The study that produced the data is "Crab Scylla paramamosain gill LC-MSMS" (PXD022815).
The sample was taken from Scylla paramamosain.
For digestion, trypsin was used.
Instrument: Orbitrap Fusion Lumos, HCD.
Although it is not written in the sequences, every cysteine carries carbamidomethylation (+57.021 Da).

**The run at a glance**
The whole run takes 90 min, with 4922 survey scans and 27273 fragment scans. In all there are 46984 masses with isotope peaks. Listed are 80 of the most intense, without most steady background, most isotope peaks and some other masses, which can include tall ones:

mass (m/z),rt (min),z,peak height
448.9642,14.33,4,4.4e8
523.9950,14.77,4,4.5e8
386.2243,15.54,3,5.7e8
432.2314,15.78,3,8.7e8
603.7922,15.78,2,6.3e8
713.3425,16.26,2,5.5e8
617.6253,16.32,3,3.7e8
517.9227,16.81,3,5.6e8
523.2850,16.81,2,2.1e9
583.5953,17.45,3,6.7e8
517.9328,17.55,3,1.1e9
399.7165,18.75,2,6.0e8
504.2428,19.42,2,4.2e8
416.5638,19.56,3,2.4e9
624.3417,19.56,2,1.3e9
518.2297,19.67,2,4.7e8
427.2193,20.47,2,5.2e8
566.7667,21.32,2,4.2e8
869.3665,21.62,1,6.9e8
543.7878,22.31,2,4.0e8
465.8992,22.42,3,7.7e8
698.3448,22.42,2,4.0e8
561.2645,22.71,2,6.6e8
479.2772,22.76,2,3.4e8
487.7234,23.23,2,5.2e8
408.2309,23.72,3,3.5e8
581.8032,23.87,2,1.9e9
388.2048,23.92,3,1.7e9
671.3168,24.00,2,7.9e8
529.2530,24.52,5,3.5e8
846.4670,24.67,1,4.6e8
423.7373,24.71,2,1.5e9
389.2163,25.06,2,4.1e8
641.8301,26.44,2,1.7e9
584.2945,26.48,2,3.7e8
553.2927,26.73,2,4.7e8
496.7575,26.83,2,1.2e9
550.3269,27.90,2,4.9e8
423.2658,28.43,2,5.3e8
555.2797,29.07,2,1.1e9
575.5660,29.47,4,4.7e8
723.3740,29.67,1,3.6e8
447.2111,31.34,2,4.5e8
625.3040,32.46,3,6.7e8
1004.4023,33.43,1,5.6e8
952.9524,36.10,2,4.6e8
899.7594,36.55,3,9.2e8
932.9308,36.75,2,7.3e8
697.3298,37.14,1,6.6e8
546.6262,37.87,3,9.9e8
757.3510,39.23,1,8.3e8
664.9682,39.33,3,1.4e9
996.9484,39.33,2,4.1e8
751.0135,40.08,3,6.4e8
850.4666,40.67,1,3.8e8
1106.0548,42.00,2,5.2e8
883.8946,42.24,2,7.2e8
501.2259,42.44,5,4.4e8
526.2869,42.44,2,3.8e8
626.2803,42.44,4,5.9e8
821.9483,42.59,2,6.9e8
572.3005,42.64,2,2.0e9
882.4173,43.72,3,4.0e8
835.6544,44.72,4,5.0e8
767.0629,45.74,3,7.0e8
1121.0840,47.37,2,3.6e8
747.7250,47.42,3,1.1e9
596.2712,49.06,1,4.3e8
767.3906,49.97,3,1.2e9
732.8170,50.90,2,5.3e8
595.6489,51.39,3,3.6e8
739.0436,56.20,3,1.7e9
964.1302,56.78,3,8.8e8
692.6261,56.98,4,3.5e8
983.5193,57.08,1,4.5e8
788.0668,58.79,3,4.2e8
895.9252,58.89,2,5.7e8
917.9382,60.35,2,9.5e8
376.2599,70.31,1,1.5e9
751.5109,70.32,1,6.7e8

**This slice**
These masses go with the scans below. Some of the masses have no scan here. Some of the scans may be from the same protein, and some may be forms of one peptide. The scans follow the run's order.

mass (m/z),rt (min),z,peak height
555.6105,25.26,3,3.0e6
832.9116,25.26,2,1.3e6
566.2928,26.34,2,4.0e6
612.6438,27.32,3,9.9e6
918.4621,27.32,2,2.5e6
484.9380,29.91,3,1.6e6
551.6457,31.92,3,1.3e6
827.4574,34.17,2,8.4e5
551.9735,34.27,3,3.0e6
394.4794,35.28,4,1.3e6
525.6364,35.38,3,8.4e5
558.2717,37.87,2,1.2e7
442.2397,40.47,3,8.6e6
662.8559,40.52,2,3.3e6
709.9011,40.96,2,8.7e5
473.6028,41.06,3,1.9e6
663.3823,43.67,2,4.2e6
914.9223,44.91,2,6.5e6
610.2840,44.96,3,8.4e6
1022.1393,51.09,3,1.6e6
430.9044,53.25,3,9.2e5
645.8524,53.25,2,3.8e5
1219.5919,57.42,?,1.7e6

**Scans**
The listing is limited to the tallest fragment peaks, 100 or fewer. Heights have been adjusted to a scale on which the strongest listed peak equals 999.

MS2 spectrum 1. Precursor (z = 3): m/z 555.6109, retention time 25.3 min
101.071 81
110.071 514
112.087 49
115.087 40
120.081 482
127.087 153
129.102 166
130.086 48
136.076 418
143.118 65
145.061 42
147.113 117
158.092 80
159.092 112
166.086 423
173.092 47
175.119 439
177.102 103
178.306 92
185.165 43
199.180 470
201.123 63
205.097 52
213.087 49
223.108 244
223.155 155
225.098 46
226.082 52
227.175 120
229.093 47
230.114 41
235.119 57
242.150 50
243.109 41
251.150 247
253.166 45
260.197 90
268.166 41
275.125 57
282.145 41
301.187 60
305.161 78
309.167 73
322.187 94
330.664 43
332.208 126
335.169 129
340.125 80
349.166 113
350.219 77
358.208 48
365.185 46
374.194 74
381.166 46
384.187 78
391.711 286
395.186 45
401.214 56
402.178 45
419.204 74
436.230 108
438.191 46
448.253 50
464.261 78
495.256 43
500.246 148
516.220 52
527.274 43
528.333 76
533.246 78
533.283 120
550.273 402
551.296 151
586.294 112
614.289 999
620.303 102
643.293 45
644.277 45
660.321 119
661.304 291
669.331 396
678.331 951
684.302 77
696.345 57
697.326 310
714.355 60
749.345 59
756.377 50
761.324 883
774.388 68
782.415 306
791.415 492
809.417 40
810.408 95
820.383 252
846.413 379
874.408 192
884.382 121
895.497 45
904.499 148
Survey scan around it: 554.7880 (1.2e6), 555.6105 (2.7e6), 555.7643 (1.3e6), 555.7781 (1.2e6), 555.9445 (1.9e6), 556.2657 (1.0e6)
Leading candidate: LRDDGGM[Oxidation]ILQNNFR, firm
Protein: Carbonic anhydrase (O3P69_006338, A0AAW0U2T6)
Peaks accounted for: Imm-Q 101.071, Imm-R-NH3 112.087, Imm-F 120.081, b2-NH3++ 127.087, y1-NH3 158.092, y1 175.119, int IL-CO 199.180, int IL 227.175, int NN 229.093, int LQ 242.150, int QN 243.109, b2-NH3 253.166, y2-NH3 305.161, y2 322.187, b7++ 381.166, y3-NH3 419.204, y3 436.230, b4 500.246, y4-NH3 533.246, y4 550.273, a6 586.294, b6 614.289, y5-NH3 661.304, y5 678.331, b7-CH4SO 697.326, b7 761.324, y6-NH3 774.388, y6 791.415, b8-CH4SO 810.408, a8 846.413, b8 874.408, y7 904.499

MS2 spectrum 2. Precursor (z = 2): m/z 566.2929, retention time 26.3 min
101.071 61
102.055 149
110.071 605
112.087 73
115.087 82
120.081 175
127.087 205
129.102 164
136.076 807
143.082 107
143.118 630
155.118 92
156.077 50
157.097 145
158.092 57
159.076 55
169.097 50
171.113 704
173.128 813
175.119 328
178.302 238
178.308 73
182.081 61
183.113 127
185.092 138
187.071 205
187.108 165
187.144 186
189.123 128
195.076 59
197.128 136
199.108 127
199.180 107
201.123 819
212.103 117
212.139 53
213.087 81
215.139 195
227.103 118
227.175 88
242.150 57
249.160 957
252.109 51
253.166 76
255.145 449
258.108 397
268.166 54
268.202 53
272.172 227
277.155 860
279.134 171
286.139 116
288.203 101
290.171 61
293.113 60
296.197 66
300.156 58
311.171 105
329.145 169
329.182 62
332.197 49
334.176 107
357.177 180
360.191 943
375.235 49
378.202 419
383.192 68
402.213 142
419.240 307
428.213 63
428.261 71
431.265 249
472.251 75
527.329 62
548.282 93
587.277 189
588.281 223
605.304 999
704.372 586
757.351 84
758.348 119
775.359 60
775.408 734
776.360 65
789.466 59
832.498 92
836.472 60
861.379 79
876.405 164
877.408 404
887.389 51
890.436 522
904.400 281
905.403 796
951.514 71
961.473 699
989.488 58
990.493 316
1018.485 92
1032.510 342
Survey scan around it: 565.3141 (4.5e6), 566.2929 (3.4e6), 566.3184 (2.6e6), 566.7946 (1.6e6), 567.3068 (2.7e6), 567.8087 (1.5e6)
Leading candidate: VAADAVGEFPR, firm
Protein: Carbonic anhydrase (O3P69_006338, A0AAW0U2T6)
Peaks accounted for: Imm-E 102.055, Imm-R-NH3 112.087, Imm-F 120.081, a2 143.118, y1-NH3 158.092, b2 171.113, y1 175.119, b3 242.150, y2-NH3 255.145, int AAD 258.108, y2 272.172, int DAV 286.139, int AADA 329.145, a4 329.182, b4 357.177, y3-NH3 402.213, y3 419.240, b5 428.213, y4 548.282, y5-NH3 588.281, y5 605.304, y6 704.372, y7 775.408, y8 890.436, y9 961.473, y10 1032.510

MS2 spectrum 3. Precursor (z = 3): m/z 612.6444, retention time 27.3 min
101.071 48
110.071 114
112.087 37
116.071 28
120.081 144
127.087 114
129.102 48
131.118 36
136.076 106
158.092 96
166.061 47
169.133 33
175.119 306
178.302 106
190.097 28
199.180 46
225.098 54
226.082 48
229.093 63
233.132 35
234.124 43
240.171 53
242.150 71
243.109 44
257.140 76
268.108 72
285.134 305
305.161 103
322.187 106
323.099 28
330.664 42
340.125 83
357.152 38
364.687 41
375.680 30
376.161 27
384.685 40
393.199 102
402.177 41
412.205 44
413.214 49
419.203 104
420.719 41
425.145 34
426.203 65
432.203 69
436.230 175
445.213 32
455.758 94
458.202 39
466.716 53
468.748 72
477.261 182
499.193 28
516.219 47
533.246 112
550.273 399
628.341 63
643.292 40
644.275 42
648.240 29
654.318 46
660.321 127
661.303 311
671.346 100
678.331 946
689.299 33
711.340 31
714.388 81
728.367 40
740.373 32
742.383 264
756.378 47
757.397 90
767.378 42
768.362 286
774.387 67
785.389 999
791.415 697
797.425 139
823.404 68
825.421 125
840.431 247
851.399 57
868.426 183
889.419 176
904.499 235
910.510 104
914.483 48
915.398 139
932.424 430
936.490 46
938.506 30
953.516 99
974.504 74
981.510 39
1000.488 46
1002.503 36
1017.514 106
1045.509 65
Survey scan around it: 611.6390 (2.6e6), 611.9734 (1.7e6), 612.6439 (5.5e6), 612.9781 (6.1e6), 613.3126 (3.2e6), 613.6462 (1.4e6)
Relative to scan 1, the neutral mass is about 171.10 Da heavier. Recurring here: that scan's y1, y2, y3, y4, y5, y6 and y7. Shifted by that mass, divided by the ion's charge: scan 1's b4 to 671.346 (b5 here), b6 to 785.389 (b7 here), b7 to 932.424 (b8 here), b7++ to 466.716 (b8++ here), b8 to 1045.509 (b9 here).
Leading candidate: K[Carbamyl]LRDDGGM[Oxidation]ILQNNFR, good
Protein: Carbonic anhydrase (O3P69_006338, A0AAW0U2T6)
Peaks accounted for: Imm-Q 101.071, Imm-R-NH3 112.087, Imm-F 120.081, y1-NH3 158.092, y1 175.119, int NN 229.093, int LQ 242.150, int QN 243.109, y2-NH3 305.161, y2 322.187, int QNN 357.152, b6++ 364.687, int NNF 376.161, b7-NH3++ 384.685, b7++ 393.199, y3-NH3 419.203, y3 436.230, b8-NH3++ 458.202, b8++ 466.716, y4-NH3 533.246, y4 550.273, b5-NH3 654.318, y5-NH3 661.303, b5 671.346, y5 678.331, b6-NH3 711.340, b6 728.367, a7 757.397, b7-H2O 767.378, b7-NH3 768.362, y6-NH3 774.387, b7 785.389, y6 791.415, b8-CH4SO 868.426, y7 904.499, b8-NH3 915.398, b8 932.424, b9-CH4SO 981.510, a9 1017.514, b9 1045.509

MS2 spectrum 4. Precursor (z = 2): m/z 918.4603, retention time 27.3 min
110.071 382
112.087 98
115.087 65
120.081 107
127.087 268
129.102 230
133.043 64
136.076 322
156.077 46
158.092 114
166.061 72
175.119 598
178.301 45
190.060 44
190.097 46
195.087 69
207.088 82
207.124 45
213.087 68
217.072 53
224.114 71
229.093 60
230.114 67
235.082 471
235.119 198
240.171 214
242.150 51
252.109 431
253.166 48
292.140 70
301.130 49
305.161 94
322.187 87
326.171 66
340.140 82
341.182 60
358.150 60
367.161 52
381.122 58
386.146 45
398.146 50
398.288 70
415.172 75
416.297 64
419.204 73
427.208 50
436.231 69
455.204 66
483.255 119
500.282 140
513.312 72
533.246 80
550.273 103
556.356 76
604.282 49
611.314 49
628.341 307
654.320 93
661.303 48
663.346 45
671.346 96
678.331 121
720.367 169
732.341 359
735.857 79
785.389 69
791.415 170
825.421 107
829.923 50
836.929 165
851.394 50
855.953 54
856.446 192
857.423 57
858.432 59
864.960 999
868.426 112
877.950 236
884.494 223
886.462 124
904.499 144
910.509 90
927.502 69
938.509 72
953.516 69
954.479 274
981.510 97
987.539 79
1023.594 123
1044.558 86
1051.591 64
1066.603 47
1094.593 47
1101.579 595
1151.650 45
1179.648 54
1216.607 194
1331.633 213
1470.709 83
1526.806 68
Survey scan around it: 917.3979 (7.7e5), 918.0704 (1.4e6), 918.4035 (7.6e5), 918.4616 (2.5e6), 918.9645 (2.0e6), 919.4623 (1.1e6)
Leading candidate: no confident match

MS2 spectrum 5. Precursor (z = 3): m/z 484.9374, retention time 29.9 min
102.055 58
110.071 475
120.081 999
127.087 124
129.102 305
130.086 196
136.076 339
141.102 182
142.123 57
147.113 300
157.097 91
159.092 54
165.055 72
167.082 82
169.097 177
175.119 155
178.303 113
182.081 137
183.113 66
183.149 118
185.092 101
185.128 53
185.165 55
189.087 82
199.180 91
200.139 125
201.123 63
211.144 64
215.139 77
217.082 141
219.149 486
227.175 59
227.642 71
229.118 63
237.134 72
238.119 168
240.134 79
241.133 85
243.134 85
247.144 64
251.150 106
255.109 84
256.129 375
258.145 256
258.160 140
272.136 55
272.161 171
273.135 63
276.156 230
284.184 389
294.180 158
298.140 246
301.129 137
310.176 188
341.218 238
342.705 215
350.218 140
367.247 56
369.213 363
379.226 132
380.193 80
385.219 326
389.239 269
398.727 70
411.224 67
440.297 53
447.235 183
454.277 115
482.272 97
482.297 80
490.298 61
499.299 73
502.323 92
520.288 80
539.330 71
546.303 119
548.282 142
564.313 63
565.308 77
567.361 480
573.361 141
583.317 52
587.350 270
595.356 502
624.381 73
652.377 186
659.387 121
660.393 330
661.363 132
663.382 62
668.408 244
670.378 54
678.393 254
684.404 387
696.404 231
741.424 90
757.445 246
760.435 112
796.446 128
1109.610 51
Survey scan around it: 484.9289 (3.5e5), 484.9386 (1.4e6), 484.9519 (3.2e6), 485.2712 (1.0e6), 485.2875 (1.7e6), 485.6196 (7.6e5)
Leading candidate: VFPAELHLVHYK, firm
Protein: Carbonic anhydrase (O3P69_006338, A0AAW0U2T6)
Peaks accounted for: Imm-E 102.055, Imm-H 110.071, Imm-F 120.081, y1-H2O 129.102, y1-NH3 130.086, Imm-Y 136.076, y1 147.113, a2 219.149, b2 247.144, int PAE 298.140, y2 310.176, int HLV 350.218, int ELH 380.193, y6++ 398.727, int PAEL 411.224, y3 447.235, y4 546.303, int PAELH 548.282, y5 659.387, int PAELHL 661.363, y6 796.446, y9 1109.610
Further peaks fit a co-eluting peptide: LDRPLTPSAIIEK (3+), giving b2 229.118, y2 276.156, b3 385.219, y3 389.239, b4 482.272, y4 502.323, y5 573.361, b5 595.356, y6 660.393, b6 696.404, y7 757.445

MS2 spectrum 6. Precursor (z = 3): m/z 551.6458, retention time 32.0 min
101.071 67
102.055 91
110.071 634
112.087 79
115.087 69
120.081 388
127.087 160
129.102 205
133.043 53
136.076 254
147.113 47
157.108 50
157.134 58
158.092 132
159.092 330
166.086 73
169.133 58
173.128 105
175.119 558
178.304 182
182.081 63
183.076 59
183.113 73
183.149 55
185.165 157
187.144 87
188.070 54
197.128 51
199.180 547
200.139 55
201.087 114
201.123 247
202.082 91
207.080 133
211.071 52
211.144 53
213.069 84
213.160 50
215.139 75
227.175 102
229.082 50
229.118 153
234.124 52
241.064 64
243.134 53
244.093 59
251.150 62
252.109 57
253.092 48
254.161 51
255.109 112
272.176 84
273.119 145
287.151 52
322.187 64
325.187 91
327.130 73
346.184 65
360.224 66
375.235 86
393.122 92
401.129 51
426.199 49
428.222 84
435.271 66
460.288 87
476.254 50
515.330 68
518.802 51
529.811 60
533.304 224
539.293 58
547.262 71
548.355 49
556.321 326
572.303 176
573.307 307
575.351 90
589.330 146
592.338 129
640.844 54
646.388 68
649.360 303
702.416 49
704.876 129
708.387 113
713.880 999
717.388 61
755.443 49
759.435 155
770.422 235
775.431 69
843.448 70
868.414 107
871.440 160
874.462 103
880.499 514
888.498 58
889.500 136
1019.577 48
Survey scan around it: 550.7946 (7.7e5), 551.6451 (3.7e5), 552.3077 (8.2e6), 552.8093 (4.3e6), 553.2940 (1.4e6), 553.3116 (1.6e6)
Leading candidate: LIENFRPVQPLNGR, firm
Protein: Carbonic anhydrase (O3P69_006338, A0AAW0U2T6)
Peaks accounted for: Imm-Q 101.071, Imm-E 102.055, Imm-R-NH3 112.087, Imm-F 120.081, y1-H2O 157.108, y1-NH3 158.092, y1 175.119, a2 199.180, b2 227.175, int PVQ 325.187, y3 346.184, y12+++ 476.254, y9++ 518.802, y5-NH3 539.293, int ENFR 547.262, y5 556.321, y10++ 592.338, y11-NH3++ 640.844, y11++ 649.360, y12-H2O++ 704.876, y12++ 713.880, y13++ 770.422, y8 880.499, y9-NH3 1019.577

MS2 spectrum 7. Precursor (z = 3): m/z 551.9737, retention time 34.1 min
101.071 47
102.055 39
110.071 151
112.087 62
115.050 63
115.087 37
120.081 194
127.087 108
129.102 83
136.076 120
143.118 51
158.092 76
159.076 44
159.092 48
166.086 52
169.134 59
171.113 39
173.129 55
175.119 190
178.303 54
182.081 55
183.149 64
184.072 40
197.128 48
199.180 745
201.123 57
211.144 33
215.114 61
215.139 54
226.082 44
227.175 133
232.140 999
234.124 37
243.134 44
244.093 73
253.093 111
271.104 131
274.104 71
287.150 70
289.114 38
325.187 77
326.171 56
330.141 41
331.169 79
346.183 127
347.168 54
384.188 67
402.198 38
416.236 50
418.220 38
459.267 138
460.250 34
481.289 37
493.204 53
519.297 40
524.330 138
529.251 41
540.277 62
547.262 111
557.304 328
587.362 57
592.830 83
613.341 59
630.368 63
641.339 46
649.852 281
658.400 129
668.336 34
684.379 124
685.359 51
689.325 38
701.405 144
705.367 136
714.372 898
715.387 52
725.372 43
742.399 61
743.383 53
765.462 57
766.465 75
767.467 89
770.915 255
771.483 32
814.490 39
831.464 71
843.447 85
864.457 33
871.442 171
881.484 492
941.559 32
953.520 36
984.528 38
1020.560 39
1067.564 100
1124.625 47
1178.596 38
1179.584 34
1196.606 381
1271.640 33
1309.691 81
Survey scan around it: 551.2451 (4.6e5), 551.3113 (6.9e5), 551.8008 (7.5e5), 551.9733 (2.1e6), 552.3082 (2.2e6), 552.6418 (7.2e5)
Compared with scan 6, the neutral mass is about 0.98 Da heavier. Shared peaks include scan 6's b2 and y1. Moved by the same mass, divided by the ion's charge: scan 6's y3 to 347.168, y5 to 557.304, y8 to 881.484, y9++ to 519.297, y10++ to 592.830.
Leading candidate: LIENFRPVQPLN[Deamidated]GR, firm
Protein: Carbonic anhydrase (O3P69_006338, A0AAW0U2T6)
Peaks accounted for: Imm-Q 101.071, Imm-E 102.055, Imm-R-NH3 112.087, Imm-F 120.081, y1-NH3 158.092, int PV-CO 169.134, y1 175.119, int PL-CO 183.149, int PV 197.128, a2 199.180, int PL 211.144, y2-NH3 215.114, int IE-CO 215.139, int EN-H2O 226.082, b2 227.175, y2 232.140, int IE 243.134, int EN 244.093, int PVQ 325.187, int PLN[Deamidated] 326.171, y3-NH3 330.141, y3 347.168, int NFR 418.220, y4 460.250, int RPVQ 481.289, y9++ 519.297, y5-NH3 540.277, int ENFR 547.262, y5 557.304, y10++ 592.830, y11-NH3++ 641.339, y11++ 649.852, y6-NH3 668.336, y6 685.359, y12-H2O++ 705.367, y12++ 714.372, y13++ 770.915, y8-NH3 864.457, y8 881.484, y9-NH3 1020.560

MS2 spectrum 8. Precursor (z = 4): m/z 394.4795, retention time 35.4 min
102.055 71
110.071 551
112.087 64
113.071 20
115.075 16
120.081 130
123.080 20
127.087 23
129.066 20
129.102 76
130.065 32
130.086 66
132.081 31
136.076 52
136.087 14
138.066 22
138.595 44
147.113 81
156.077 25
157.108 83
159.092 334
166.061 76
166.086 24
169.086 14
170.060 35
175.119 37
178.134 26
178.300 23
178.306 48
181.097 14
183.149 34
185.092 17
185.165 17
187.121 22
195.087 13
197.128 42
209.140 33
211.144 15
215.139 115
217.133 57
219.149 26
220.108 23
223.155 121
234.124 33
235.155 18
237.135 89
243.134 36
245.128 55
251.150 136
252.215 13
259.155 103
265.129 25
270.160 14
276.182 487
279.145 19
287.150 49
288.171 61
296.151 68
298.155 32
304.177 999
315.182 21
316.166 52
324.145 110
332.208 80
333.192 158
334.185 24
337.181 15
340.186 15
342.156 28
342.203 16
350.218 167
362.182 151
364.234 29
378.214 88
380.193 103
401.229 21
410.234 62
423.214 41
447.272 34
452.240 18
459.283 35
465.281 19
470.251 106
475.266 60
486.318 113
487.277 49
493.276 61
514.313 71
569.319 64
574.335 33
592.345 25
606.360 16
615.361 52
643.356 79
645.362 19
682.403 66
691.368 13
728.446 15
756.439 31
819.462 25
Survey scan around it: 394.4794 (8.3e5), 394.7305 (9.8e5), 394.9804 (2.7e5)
Leading candidate: RFPLEIHIVHWK, firm
Protein: Carbonic anhydrase (O3P69_006338, A0AAW0U2T6)
Peaks accounted for: Imm-E 102.055, Imm-H 110.071, Imm-R-NH3 112.087, Imm-F 120.081, y1-H2O 129.102, y1-NH3 130.086, y1 147.113, Imm-W 159.092, int PL-CO 183.149, int VH-CO 209.140, int PL 211.144, int LE-CO 215.139, int FP-CO 217.133, int IH-CO 223.155, int VH 237.135, int LE 243.134, int FP 245.128, int IH 251.150, a2 276.182, b2-NH3 287.150, int HW-CO 296.151, b2 304.177, y2-H2O 315.182, y2-NH3 316.166, int HW 324.145, y2 333.192, int PLE 340.186, int HIV 350.218, int EIH-H2O 362.182, int IHI 364.234, int EIH 380.193, b3 401.229, y6++ 410.234, int VHW 423.214, y3-H2O 452.240, y3 470.251, a4 486.318, int HIVH 487.277, int LEIH 493.276, b4 514.313, y4 569.319, a5 615.361, b5 643.356, y5 682.403, a6 728.446, b6 756.439, y6 819.462

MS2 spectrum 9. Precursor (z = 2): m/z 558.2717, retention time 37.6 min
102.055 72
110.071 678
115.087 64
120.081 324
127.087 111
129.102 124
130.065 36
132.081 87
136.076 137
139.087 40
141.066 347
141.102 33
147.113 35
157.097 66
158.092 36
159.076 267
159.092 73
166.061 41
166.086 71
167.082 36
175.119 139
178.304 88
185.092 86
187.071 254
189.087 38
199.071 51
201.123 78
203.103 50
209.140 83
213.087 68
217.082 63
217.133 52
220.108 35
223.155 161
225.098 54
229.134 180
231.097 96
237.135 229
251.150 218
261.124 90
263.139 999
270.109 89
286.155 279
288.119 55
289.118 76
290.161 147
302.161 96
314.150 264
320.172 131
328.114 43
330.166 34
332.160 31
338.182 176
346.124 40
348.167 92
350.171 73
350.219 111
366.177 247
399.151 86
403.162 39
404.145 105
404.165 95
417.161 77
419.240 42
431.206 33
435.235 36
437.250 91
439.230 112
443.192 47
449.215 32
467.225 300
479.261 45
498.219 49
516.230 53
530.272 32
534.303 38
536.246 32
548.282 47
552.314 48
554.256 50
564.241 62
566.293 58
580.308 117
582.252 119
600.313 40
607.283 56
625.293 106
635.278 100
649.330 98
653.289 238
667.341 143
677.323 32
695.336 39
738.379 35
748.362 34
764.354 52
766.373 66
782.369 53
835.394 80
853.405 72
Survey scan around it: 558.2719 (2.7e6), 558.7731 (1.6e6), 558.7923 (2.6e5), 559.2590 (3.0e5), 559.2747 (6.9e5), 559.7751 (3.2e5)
Leading candidate: ADTEVHISPF, firm
Protein: Carbonic anhydrase (O3P69_006338, A0AAW0U2T6)
Peaks accounted for: Imm-E 102.055, Imm-H 110.071, Imm-F 120.081, a2 159.076, y1 166.086, b2 187.071, y2 263.139, b3-H2O 270.109, b3 288.119, int HIS-H2O 320.172, int DTE-H2O 328.114, int TEV 330.166, y3-H2O 332.160, int HIS 338.182, int DTE 346.124, int EVH-H2O 348.167, y3 350.171, int VHI 350.219, int EVH 366.177, b4-H2O 399.151, b4 417.161, int HISP 435.235, int VHIS 437.250, int TEVH 467.225, int EVHI 479.261, b5-H2O 498.219, b5 516.230, y5 600.313, a6 625.293, b6-H2O 635.278, b6 653.289, a7 738.379, b7-H2O 748.362, b7 766.373, b8-H2O 835.394, b8 853.405

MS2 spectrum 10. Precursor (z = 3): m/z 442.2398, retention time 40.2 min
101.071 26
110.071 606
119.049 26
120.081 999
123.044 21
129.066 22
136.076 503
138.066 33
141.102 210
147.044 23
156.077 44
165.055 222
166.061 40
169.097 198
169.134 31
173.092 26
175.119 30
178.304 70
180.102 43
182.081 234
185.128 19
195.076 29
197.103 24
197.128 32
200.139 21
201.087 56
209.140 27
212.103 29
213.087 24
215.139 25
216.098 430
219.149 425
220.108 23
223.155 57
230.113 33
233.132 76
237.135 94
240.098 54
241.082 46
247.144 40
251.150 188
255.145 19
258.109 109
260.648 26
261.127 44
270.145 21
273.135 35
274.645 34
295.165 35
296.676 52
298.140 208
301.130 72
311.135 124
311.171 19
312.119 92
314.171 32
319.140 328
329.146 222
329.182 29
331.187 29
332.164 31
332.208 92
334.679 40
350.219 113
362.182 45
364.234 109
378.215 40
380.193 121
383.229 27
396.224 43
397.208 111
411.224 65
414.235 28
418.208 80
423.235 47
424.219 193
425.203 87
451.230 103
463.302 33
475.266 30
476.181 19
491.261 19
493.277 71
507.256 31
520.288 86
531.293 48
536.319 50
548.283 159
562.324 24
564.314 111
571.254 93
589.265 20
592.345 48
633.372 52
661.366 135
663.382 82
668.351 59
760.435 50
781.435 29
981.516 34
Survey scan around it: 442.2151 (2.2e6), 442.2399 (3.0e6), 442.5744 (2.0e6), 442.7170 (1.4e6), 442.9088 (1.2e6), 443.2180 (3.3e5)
Compared with scan 5, this peptide measures about 128.09 Da lighter. Shared peaks include scan 5's b2. Shifted by that mass: that scan's y2 to 182.081 (y1 here), y3 to 319.140 (y2 here), y4 to 418.208 (y3 here), y5 to 531.293 (y4 here), y6 to 668.351 (y5 here).
Leading candidate: VFPAELHLVHY, firm
Protein: Carbonic anhydrase (O3P69_006338, A0AAW0U2T6)
Peaks accounted for: Imm-H 110.071, Imm-F 120.081, Imm-Y 136.076, y1 182.081, a2 219.149, b2 247.144, int PAE 298.140, y2-H2O 301.130, int AEL 314.171, y2 319.140, y5++ 334.679, int HLV 350.219, int ELH-H2O 362.182, int LHL 364.234, int ELH 380.193, int PAEL 411.224, y3 418.208, int AELH 451.230, int LHLV 463.302, y8++ 491.261, int ELHL 493.277, y4 531.293, int PAELH 548.283, int PAELHL 661.366, y5 668.351, y6 781.435, y8 981.516

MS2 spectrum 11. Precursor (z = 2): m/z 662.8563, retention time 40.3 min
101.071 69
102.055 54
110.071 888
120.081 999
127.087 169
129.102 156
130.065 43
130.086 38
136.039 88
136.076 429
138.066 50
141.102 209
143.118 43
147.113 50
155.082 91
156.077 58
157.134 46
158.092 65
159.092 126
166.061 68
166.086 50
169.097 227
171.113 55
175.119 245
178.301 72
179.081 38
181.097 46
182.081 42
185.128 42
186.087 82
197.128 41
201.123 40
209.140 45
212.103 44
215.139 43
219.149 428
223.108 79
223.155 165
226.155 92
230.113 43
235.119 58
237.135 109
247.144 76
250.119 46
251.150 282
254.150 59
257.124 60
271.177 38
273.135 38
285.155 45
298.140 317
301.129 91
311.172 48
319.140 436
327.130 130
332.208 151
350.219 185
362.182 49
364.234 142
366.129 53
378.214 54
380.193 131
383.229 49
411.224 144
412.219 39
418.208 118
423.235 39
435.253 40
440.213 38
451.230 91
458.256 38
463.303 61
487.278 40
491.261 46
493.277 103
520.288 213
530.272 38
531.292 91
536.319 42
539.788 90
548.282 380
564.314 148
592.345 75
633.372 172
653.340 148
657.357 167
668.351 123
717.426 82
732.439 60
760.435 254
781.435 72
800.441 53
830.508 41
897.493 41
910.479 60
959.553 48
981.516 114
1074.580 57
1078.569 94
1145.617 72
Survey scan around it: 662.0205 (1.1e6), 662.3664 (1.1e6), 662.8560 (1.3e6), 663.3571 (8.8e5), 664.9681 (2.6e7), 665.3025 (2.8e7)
Same neutral mass as scan 10, at another charge and at about the same time. Recurring here: that scan's y1, y2, y3, y4, y5, y6, y8 and y8++.
Leading candidate: VFPAELHLVHY, firm
Protein: Carbonic anhydrase (O3P69_006338, A0AAW0U2T6)
Peaks accounted for: Imm-E 102.055, Imm-H 110.071, Imm-F 120.081, Imm-Y 136.076, y1 182.081, a2 219.149, b2 247.144, int PAE 298.140, y2-H2O 301.129, y2 319.140, int HLV 350.219, int ELH-H2O 362.182, int LHL 364.234, int ELH 380.193, int PAEL 411.224, y3 418.208, int AELH 451.230, int LHLV 463.303, int HLVH 487.278, y8++ 491.261, int ELHL 493.277, y4 531.292, y9++ 539.788, int PAELH 548.282, b6 657.357, y5 668.351, y6 781.435, y7 910.479, y8 981.516, y9 1078.569

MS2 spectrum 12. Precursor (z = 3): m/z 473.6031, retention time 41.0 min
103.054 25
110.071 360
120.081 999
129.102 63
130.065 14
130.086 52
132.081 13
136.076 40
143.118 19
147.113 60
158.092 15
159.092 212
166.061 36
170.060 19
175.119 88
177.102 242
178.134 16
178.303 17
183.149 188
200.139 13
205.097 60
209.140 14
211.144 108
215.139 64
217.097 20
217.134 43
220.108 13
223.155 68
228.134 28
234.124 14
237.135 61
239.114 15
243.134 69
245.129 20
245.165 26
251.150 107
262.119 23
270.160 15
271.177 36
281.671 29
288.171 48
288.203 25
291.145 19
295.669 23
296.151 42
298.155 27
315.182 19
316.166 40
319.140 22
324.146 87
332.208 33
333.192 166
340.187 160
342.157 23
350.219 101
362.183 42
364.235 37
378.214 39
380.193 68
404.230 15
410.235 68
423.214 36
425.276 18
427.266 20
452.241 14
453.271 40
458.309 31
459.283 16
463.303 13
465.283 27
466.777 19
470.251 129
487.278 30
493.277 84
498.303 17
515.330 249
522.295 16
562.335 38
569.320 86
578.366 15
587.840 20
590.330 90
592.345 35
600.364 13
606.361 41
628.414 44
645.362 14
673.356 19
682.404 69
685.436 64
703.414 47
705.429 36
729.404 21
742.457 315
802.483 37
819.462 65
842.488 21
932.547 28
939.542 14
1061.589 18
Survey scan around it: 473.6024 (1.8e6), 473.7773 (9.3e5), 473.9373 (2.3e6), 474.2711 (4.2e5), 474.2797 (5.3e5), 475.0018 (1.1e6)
Relative to scan 8, the neutral mass is about 156.10 Da lighter. Recurring here: that scan's y1, y2, y3, y4, y5, y6 and y6++. Moved by the same mass: scan 8's b3 to 245.129 (b2 here).
Leading candidate: FPLEIHIVHWK, firm
Protein: Carbonic anhydrase (O3P69_006338, A0AAW0U2T6)
Peaks accounted for: Imm-H 110.071, Imm-F 120.081, y1-H2O 129.102, y1-NH3 130.086, y1 147.113, Imm-W 159.092, a2 217.134, b2 245.129, y2-H2O 315.182, y2-NH3 316.166, y2 333.192, int PLE 340.187, int HIV 350.219, int EIH-H2O 362.183, int IHI 364.235, int EIH 380.193, y6++ 410.235, int VHW 423.214, y3-H2O 452.241, int PLEI 453.271, int IHIV 463.303, y7++ 466.777, y3 470.251, int HIVH 487.278, int LEIH 493.277, y8-H2O++ 522.295, y4 569.320, y9++ 587.840, int PLEIH 590.330, y5 682.404, int PLEIHI 703.414, y6 819.462, y7 932.547, y8 1061.589
Further peaks fit a co-eluting peptide: GFGGIGGILR (2+), giving y1 175.119, b2 205.097, b3 262.119, y2 288.203, b4 319.140, y4 458.309, y5 515.330, y6 628.414, y7 685.436, y8 742.457

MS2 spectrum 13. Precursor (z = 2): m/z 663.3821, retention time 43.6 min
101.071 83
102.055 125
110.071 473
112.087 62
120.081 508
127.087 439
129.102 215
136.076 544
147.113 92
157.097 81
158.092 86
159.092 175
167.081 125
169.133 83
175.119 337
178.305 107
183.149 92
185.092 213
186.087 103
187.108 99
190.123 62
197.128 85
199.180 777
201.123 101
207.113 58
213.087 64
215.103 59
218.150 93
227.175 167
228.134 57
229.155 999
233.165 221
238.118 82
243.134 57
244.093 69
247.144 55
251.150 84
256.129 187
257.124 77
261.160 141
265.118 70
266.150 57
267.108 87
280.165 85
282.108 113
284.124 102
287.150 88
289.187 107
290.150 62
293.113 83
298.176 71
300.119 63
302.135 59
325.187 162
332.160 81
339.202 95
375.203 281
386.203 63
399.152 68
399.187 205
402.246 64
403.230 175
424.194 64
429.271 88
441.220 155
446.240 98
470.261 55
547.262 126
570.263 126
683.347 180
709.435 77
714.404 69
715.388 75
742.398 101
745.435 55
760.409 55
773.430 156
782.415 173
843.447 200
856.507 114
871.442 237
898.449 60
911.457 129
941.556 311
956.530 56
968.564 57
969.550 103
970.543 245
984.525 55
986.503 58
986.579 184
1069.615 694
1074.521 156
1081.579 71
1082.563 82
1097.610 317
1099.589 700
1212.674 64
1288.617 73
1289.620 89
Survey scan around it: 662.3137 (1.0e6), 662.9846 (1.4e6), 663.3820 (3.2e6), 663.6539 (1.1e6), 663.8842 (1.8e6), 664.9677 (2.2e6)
Leading candidate: LIENFRPVQPL, firm
Protein: Carbonic anhydrase (O3P69_006338, A0AAW0U2T6)
Peaks accounted for: Imm-Q 101.071, Imm-E 102.055, Imm-R-NH3 112.087, Imm-F 120.081, a2 199.180, b2 227.175, y2 229.155, int PVQ 325.187, y3-H2O 339.202, b4 470.261, int ENFR 547.262, y6 709.435, a6 745.435, b6 773.430, y7 856.507, a8 941.556, b8 969.550, y8 970.543, a9 1069.615, y9-H2O 1081.579, y9-NH3 1082.563, b9 1097.610, y9 1099.589, y10 1212.674

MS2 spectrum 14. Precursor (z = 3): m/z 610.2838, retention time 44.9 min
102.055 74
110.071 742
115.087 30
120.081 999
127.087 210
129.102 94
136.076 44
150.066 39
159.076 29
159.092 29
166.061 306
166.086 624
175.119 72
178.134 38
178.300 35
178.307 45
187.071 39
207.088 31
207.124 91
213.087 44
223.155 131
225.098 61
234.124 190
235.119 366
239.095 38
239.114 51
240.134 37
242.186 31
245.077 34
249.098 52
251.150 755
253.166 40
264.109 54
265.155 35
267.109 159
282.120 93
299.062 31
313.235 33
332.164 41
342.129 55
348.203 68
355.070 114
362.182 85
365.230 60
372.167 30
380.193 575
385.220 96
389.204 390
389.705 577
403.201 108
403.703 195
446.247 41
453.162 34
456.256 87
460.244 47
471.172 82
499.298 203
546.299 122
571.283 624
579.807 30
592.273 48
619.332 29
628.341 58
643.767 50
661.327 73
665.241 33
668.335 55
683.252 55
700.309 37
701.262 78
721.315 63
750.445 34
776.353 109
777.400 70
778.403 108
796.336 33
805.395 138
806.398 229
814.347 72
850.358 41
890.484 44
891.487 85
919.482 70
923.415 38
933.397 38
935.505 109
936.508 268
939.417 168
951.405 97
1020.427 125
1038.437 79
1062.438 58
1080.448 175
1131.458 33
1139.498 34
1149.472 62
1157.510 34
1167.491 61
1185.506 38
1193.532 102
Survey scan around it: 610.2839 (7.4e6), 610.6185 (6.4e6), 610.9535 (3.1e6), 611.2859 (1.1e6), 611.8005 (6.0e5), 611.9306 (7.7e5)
Leading candidate: IHEPDEETELHSFVF, firm
Protein: Carbonic anhydrase (O3P69_006338, A0AAW0U2T6)
Peaks accounted for: Imm-E 102.055, Imm-H 110.071, Imm-F 120.081, y1 166.086, a2 223.155, b2 251.150, y2 265.155, int EPD 342.129, b3-H2O 362.182, int HSF 372.167, b3 380.193, int EPDE 471.172, b5 592.273, b12-H2O++ 700.309, int PDEETE 701.262, b6 721.315, b7 850.358, a8 923.415, b8-H2O 933.397, b8 951.405, b9-H2O 1062.438, b9 1080.448, b10 1193.532

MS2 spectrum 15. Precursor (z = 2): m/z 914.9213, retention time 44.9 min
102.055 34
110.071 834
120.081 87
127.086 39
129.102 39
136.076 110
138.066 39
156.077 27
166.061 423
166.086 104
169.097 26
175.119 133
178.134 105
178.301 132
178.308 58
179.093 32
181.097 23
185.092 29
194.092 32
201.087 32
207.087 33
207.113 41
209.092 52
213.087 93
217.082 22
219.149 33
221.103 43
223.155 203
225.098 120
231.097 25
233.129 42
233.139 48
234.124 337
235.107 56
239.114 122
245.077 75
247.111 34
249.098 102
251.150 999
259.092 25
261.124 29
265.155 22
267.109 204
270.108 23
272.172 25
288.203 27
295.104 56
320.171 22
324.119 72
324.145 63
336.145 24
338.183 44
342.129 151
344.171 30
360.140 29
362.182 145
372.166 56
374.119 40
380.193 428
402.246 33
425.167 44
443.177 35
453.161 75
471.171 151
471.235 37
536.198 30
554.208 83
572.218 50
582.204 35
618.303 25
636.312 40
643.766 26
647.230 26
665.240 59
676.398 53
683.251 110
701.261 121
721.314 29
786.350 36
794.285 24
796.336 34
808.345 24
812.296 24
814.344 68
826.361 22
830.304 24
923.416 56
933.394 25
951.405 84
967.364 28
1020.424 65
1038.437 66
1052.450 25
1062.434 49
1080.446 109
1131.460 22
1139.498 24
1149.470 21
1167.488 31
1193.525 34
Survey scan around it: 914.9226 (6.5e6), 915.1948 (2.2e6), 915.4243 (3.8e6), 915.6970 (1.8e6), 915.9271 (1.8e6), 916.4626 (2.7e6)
The same neutral mass as scan 14, at another charge and at about the same time. Shared peaks include that scan's b2, b3, b6, b8, b9, b10, y1 and y2.
Leading candidate: IHEPDEETELHSFVF, firm
Protein: Carbonic anhydrase (O3P69_006338, A0AAW0U2T6)
Peaks accounted for: Imm-E 102.055, Imm-H 110.071, Imm-F 120.081, y1 166.086, a2 223.155, b2-H2O 233.139, b2 251.150, y2 265.155, int LHS-H2O 320.171, int EPD-H2O 324.119, int LHS 338.183, int EPD 342.129, int EET 360.140, b3-H2O 362.182, int HSF 372.166, int DEE 374.119, b3 380.193, int EPDE 471.171, int HSFV 471.235, int PDEET 572.218, y5-H2O 618.303, y5 636.312, int PDEETE 701.261, b6 721.314, b8-H2O 933.394, b8 951.405, a9 1052.450, b9-H2O 1062.434, b9 1080.446, b10 1193.525

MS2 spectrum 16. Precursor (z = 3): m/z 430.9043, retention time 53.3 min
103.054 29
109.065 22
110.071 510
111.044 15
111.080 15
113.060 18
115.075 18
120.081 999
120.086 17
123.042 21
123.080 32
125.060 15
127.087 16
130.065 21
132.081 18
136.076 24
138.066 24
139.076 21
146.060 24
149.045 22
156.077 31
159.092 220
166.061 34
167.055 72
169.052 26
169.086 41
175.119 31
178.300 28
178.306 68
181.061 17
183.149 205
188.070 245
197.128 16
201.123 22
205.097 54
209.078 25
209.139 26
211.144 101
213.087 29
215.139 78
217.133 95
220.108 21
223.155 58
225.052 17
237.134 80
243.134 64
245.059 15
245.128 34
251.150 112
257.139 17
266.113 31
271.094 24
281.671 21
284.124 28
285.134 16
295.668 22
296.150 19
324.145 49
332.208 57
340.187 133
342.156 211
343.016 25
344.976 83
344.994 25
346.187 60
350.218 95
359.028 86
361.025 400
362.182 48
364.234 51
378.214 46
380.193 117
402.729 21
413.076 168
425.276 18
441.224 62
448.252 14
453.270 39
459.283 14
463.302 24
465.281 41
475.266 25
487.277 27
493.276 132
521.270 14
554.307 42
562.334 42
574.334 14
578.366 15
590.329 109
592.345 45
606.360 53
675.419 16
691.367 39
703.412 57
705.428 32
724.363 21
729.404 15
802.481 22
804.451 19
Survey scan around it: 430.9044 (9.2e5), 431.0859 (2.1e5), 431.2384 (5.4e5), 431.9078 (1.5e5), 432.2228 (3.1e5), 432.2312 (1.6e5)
Compared with scan 12, the neutral mass is about 128.10 Da lighter. Recurring here: that scan's b2. Moved by the same mass: scan 12's y2 to 205.097 (y1 here), y3 to 342.156 (y2 here), y4 to 441.224 (y3 here), y5 to 554.307 (y4 here), y6 to 691.367 (y5 here).
Leading candidate: FPLEIHIVHW, good
Protein: Carbonic anhydrase (O3P69_006338, A0AAW0U2T6)
Peaks accounted for: Imm-H 110.071, Imm-F 120.081, Imm-W 159.092, y1 205.097, a2 217.133, b2 245.128, y2-H2O 324.145, int PLE 340.187, y2 342.156, y5++ 346.187, int HIV 350.218, int EIH-H2O 362.182, int IHI 364.234, int EIH 380.193, y6++ 402.729, y3 441.224, int PLEI 453.270, int IHIV 463.302, int HIVH 487.277, int LEIH 493.276, y4 554.307, int PLEIH 590.329, y5 691.367, int PLEIHI 703.412, y6 804.451

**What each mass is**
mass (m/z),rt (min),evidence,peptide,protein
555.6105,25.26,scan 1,LRDDGGM[Oxidation]ILQNNFR,Carbonic anhydrase (A0AAW0U2T6)
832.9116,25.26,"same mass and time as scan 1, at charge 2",LRDDGGM[Oxidation]ILQNNFR,Carbonic anhydrase (A0AAW0U2T6)
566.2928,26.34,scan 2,VAADAVGEFPR,Carbonic anhydrase (A0AAW0U2T6)
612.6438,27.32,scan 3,K[Carbamyl]LRDDGGM[Oxidation]ILQNNFR,Carbonic anhydrase (A0AAW0U2T6)
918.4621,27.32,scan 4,unlabelled,-
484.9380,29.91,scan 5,VFPAELHLVHYK,Carbonic anhydrase (A0AAW0U2T6)
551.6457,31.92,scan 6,LIENFRPVQPLNGR,Carbonic anhydrase (A0AAW0U2T6)
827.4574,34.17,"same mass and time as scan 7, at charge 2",LIENFRPVQPLN[Deamidated]GR,Carbonic anhydrase (A0AAW0U2T6)
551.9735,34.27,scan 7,LIENFRPVQPLN[Deamidated]GR,Carbonic anhydrase (A0AAW0U2T6)
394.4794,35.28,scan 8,RFPLEIHIVHWK,Carbonic anhydrase (A0AAW0U2T6)
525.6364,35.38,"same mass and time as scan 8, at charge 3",RFPLEIHIVHWK,Carbonic anhydrase (A0AAW0U2T6)
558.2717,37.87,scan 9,ADTEVHISPF,Carbonic anhydrase (A0AAW0U2T6)
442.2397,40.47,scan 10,VFPAELHLVHY,Carbonic anhydrase (A0AAW0U2T6)
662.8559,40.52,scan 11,VFPAELHLVHY,Carbonic anhydrase (A0AAW0U2T6)
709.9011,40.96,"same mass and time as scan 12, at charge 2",FPLEIHIVHWK,Carbonic anhydrase (A0AAW0U2T6)
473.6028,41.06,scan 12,FPLEIHIVHWK,Carbonic anhydrase (A0AAW0U2T6)
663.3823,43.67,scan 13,LIENFRPVQPL,Carbonic anhydrase (A0AAW0U2T6)
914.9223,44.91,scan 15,IHEPDEETELHSFVF,Carbonic anhydrase (A0AAW0U2T6)
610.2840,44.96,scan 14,IHEPDEETELHSFVF,Carbonic anhydrase (A0AAW0U2T6)
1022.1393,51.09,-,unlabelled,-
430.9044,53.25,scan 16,FPLEIHIVHW,Carbonic anhydrase (A0AAW0U2T6)
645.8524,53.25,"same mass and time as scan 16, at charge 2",FPLEIHIVHW,Carbonic anhydrase (A0AAW0U2T6)
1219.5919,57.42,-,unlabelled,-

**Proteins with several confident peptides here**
- Scans 1, 2, 3, 5, 6, 7, 8, 9, 10, 11, 12, 13, 14, 15 and 16: 12 peptides of Carbonic anhydrase (O3P69_006338, A0AAW0U2T6). These scans cover residues 46-57, 103-112, 171-184, 225-235, 307-318, 361-375 and 421-435 of its 725 residues.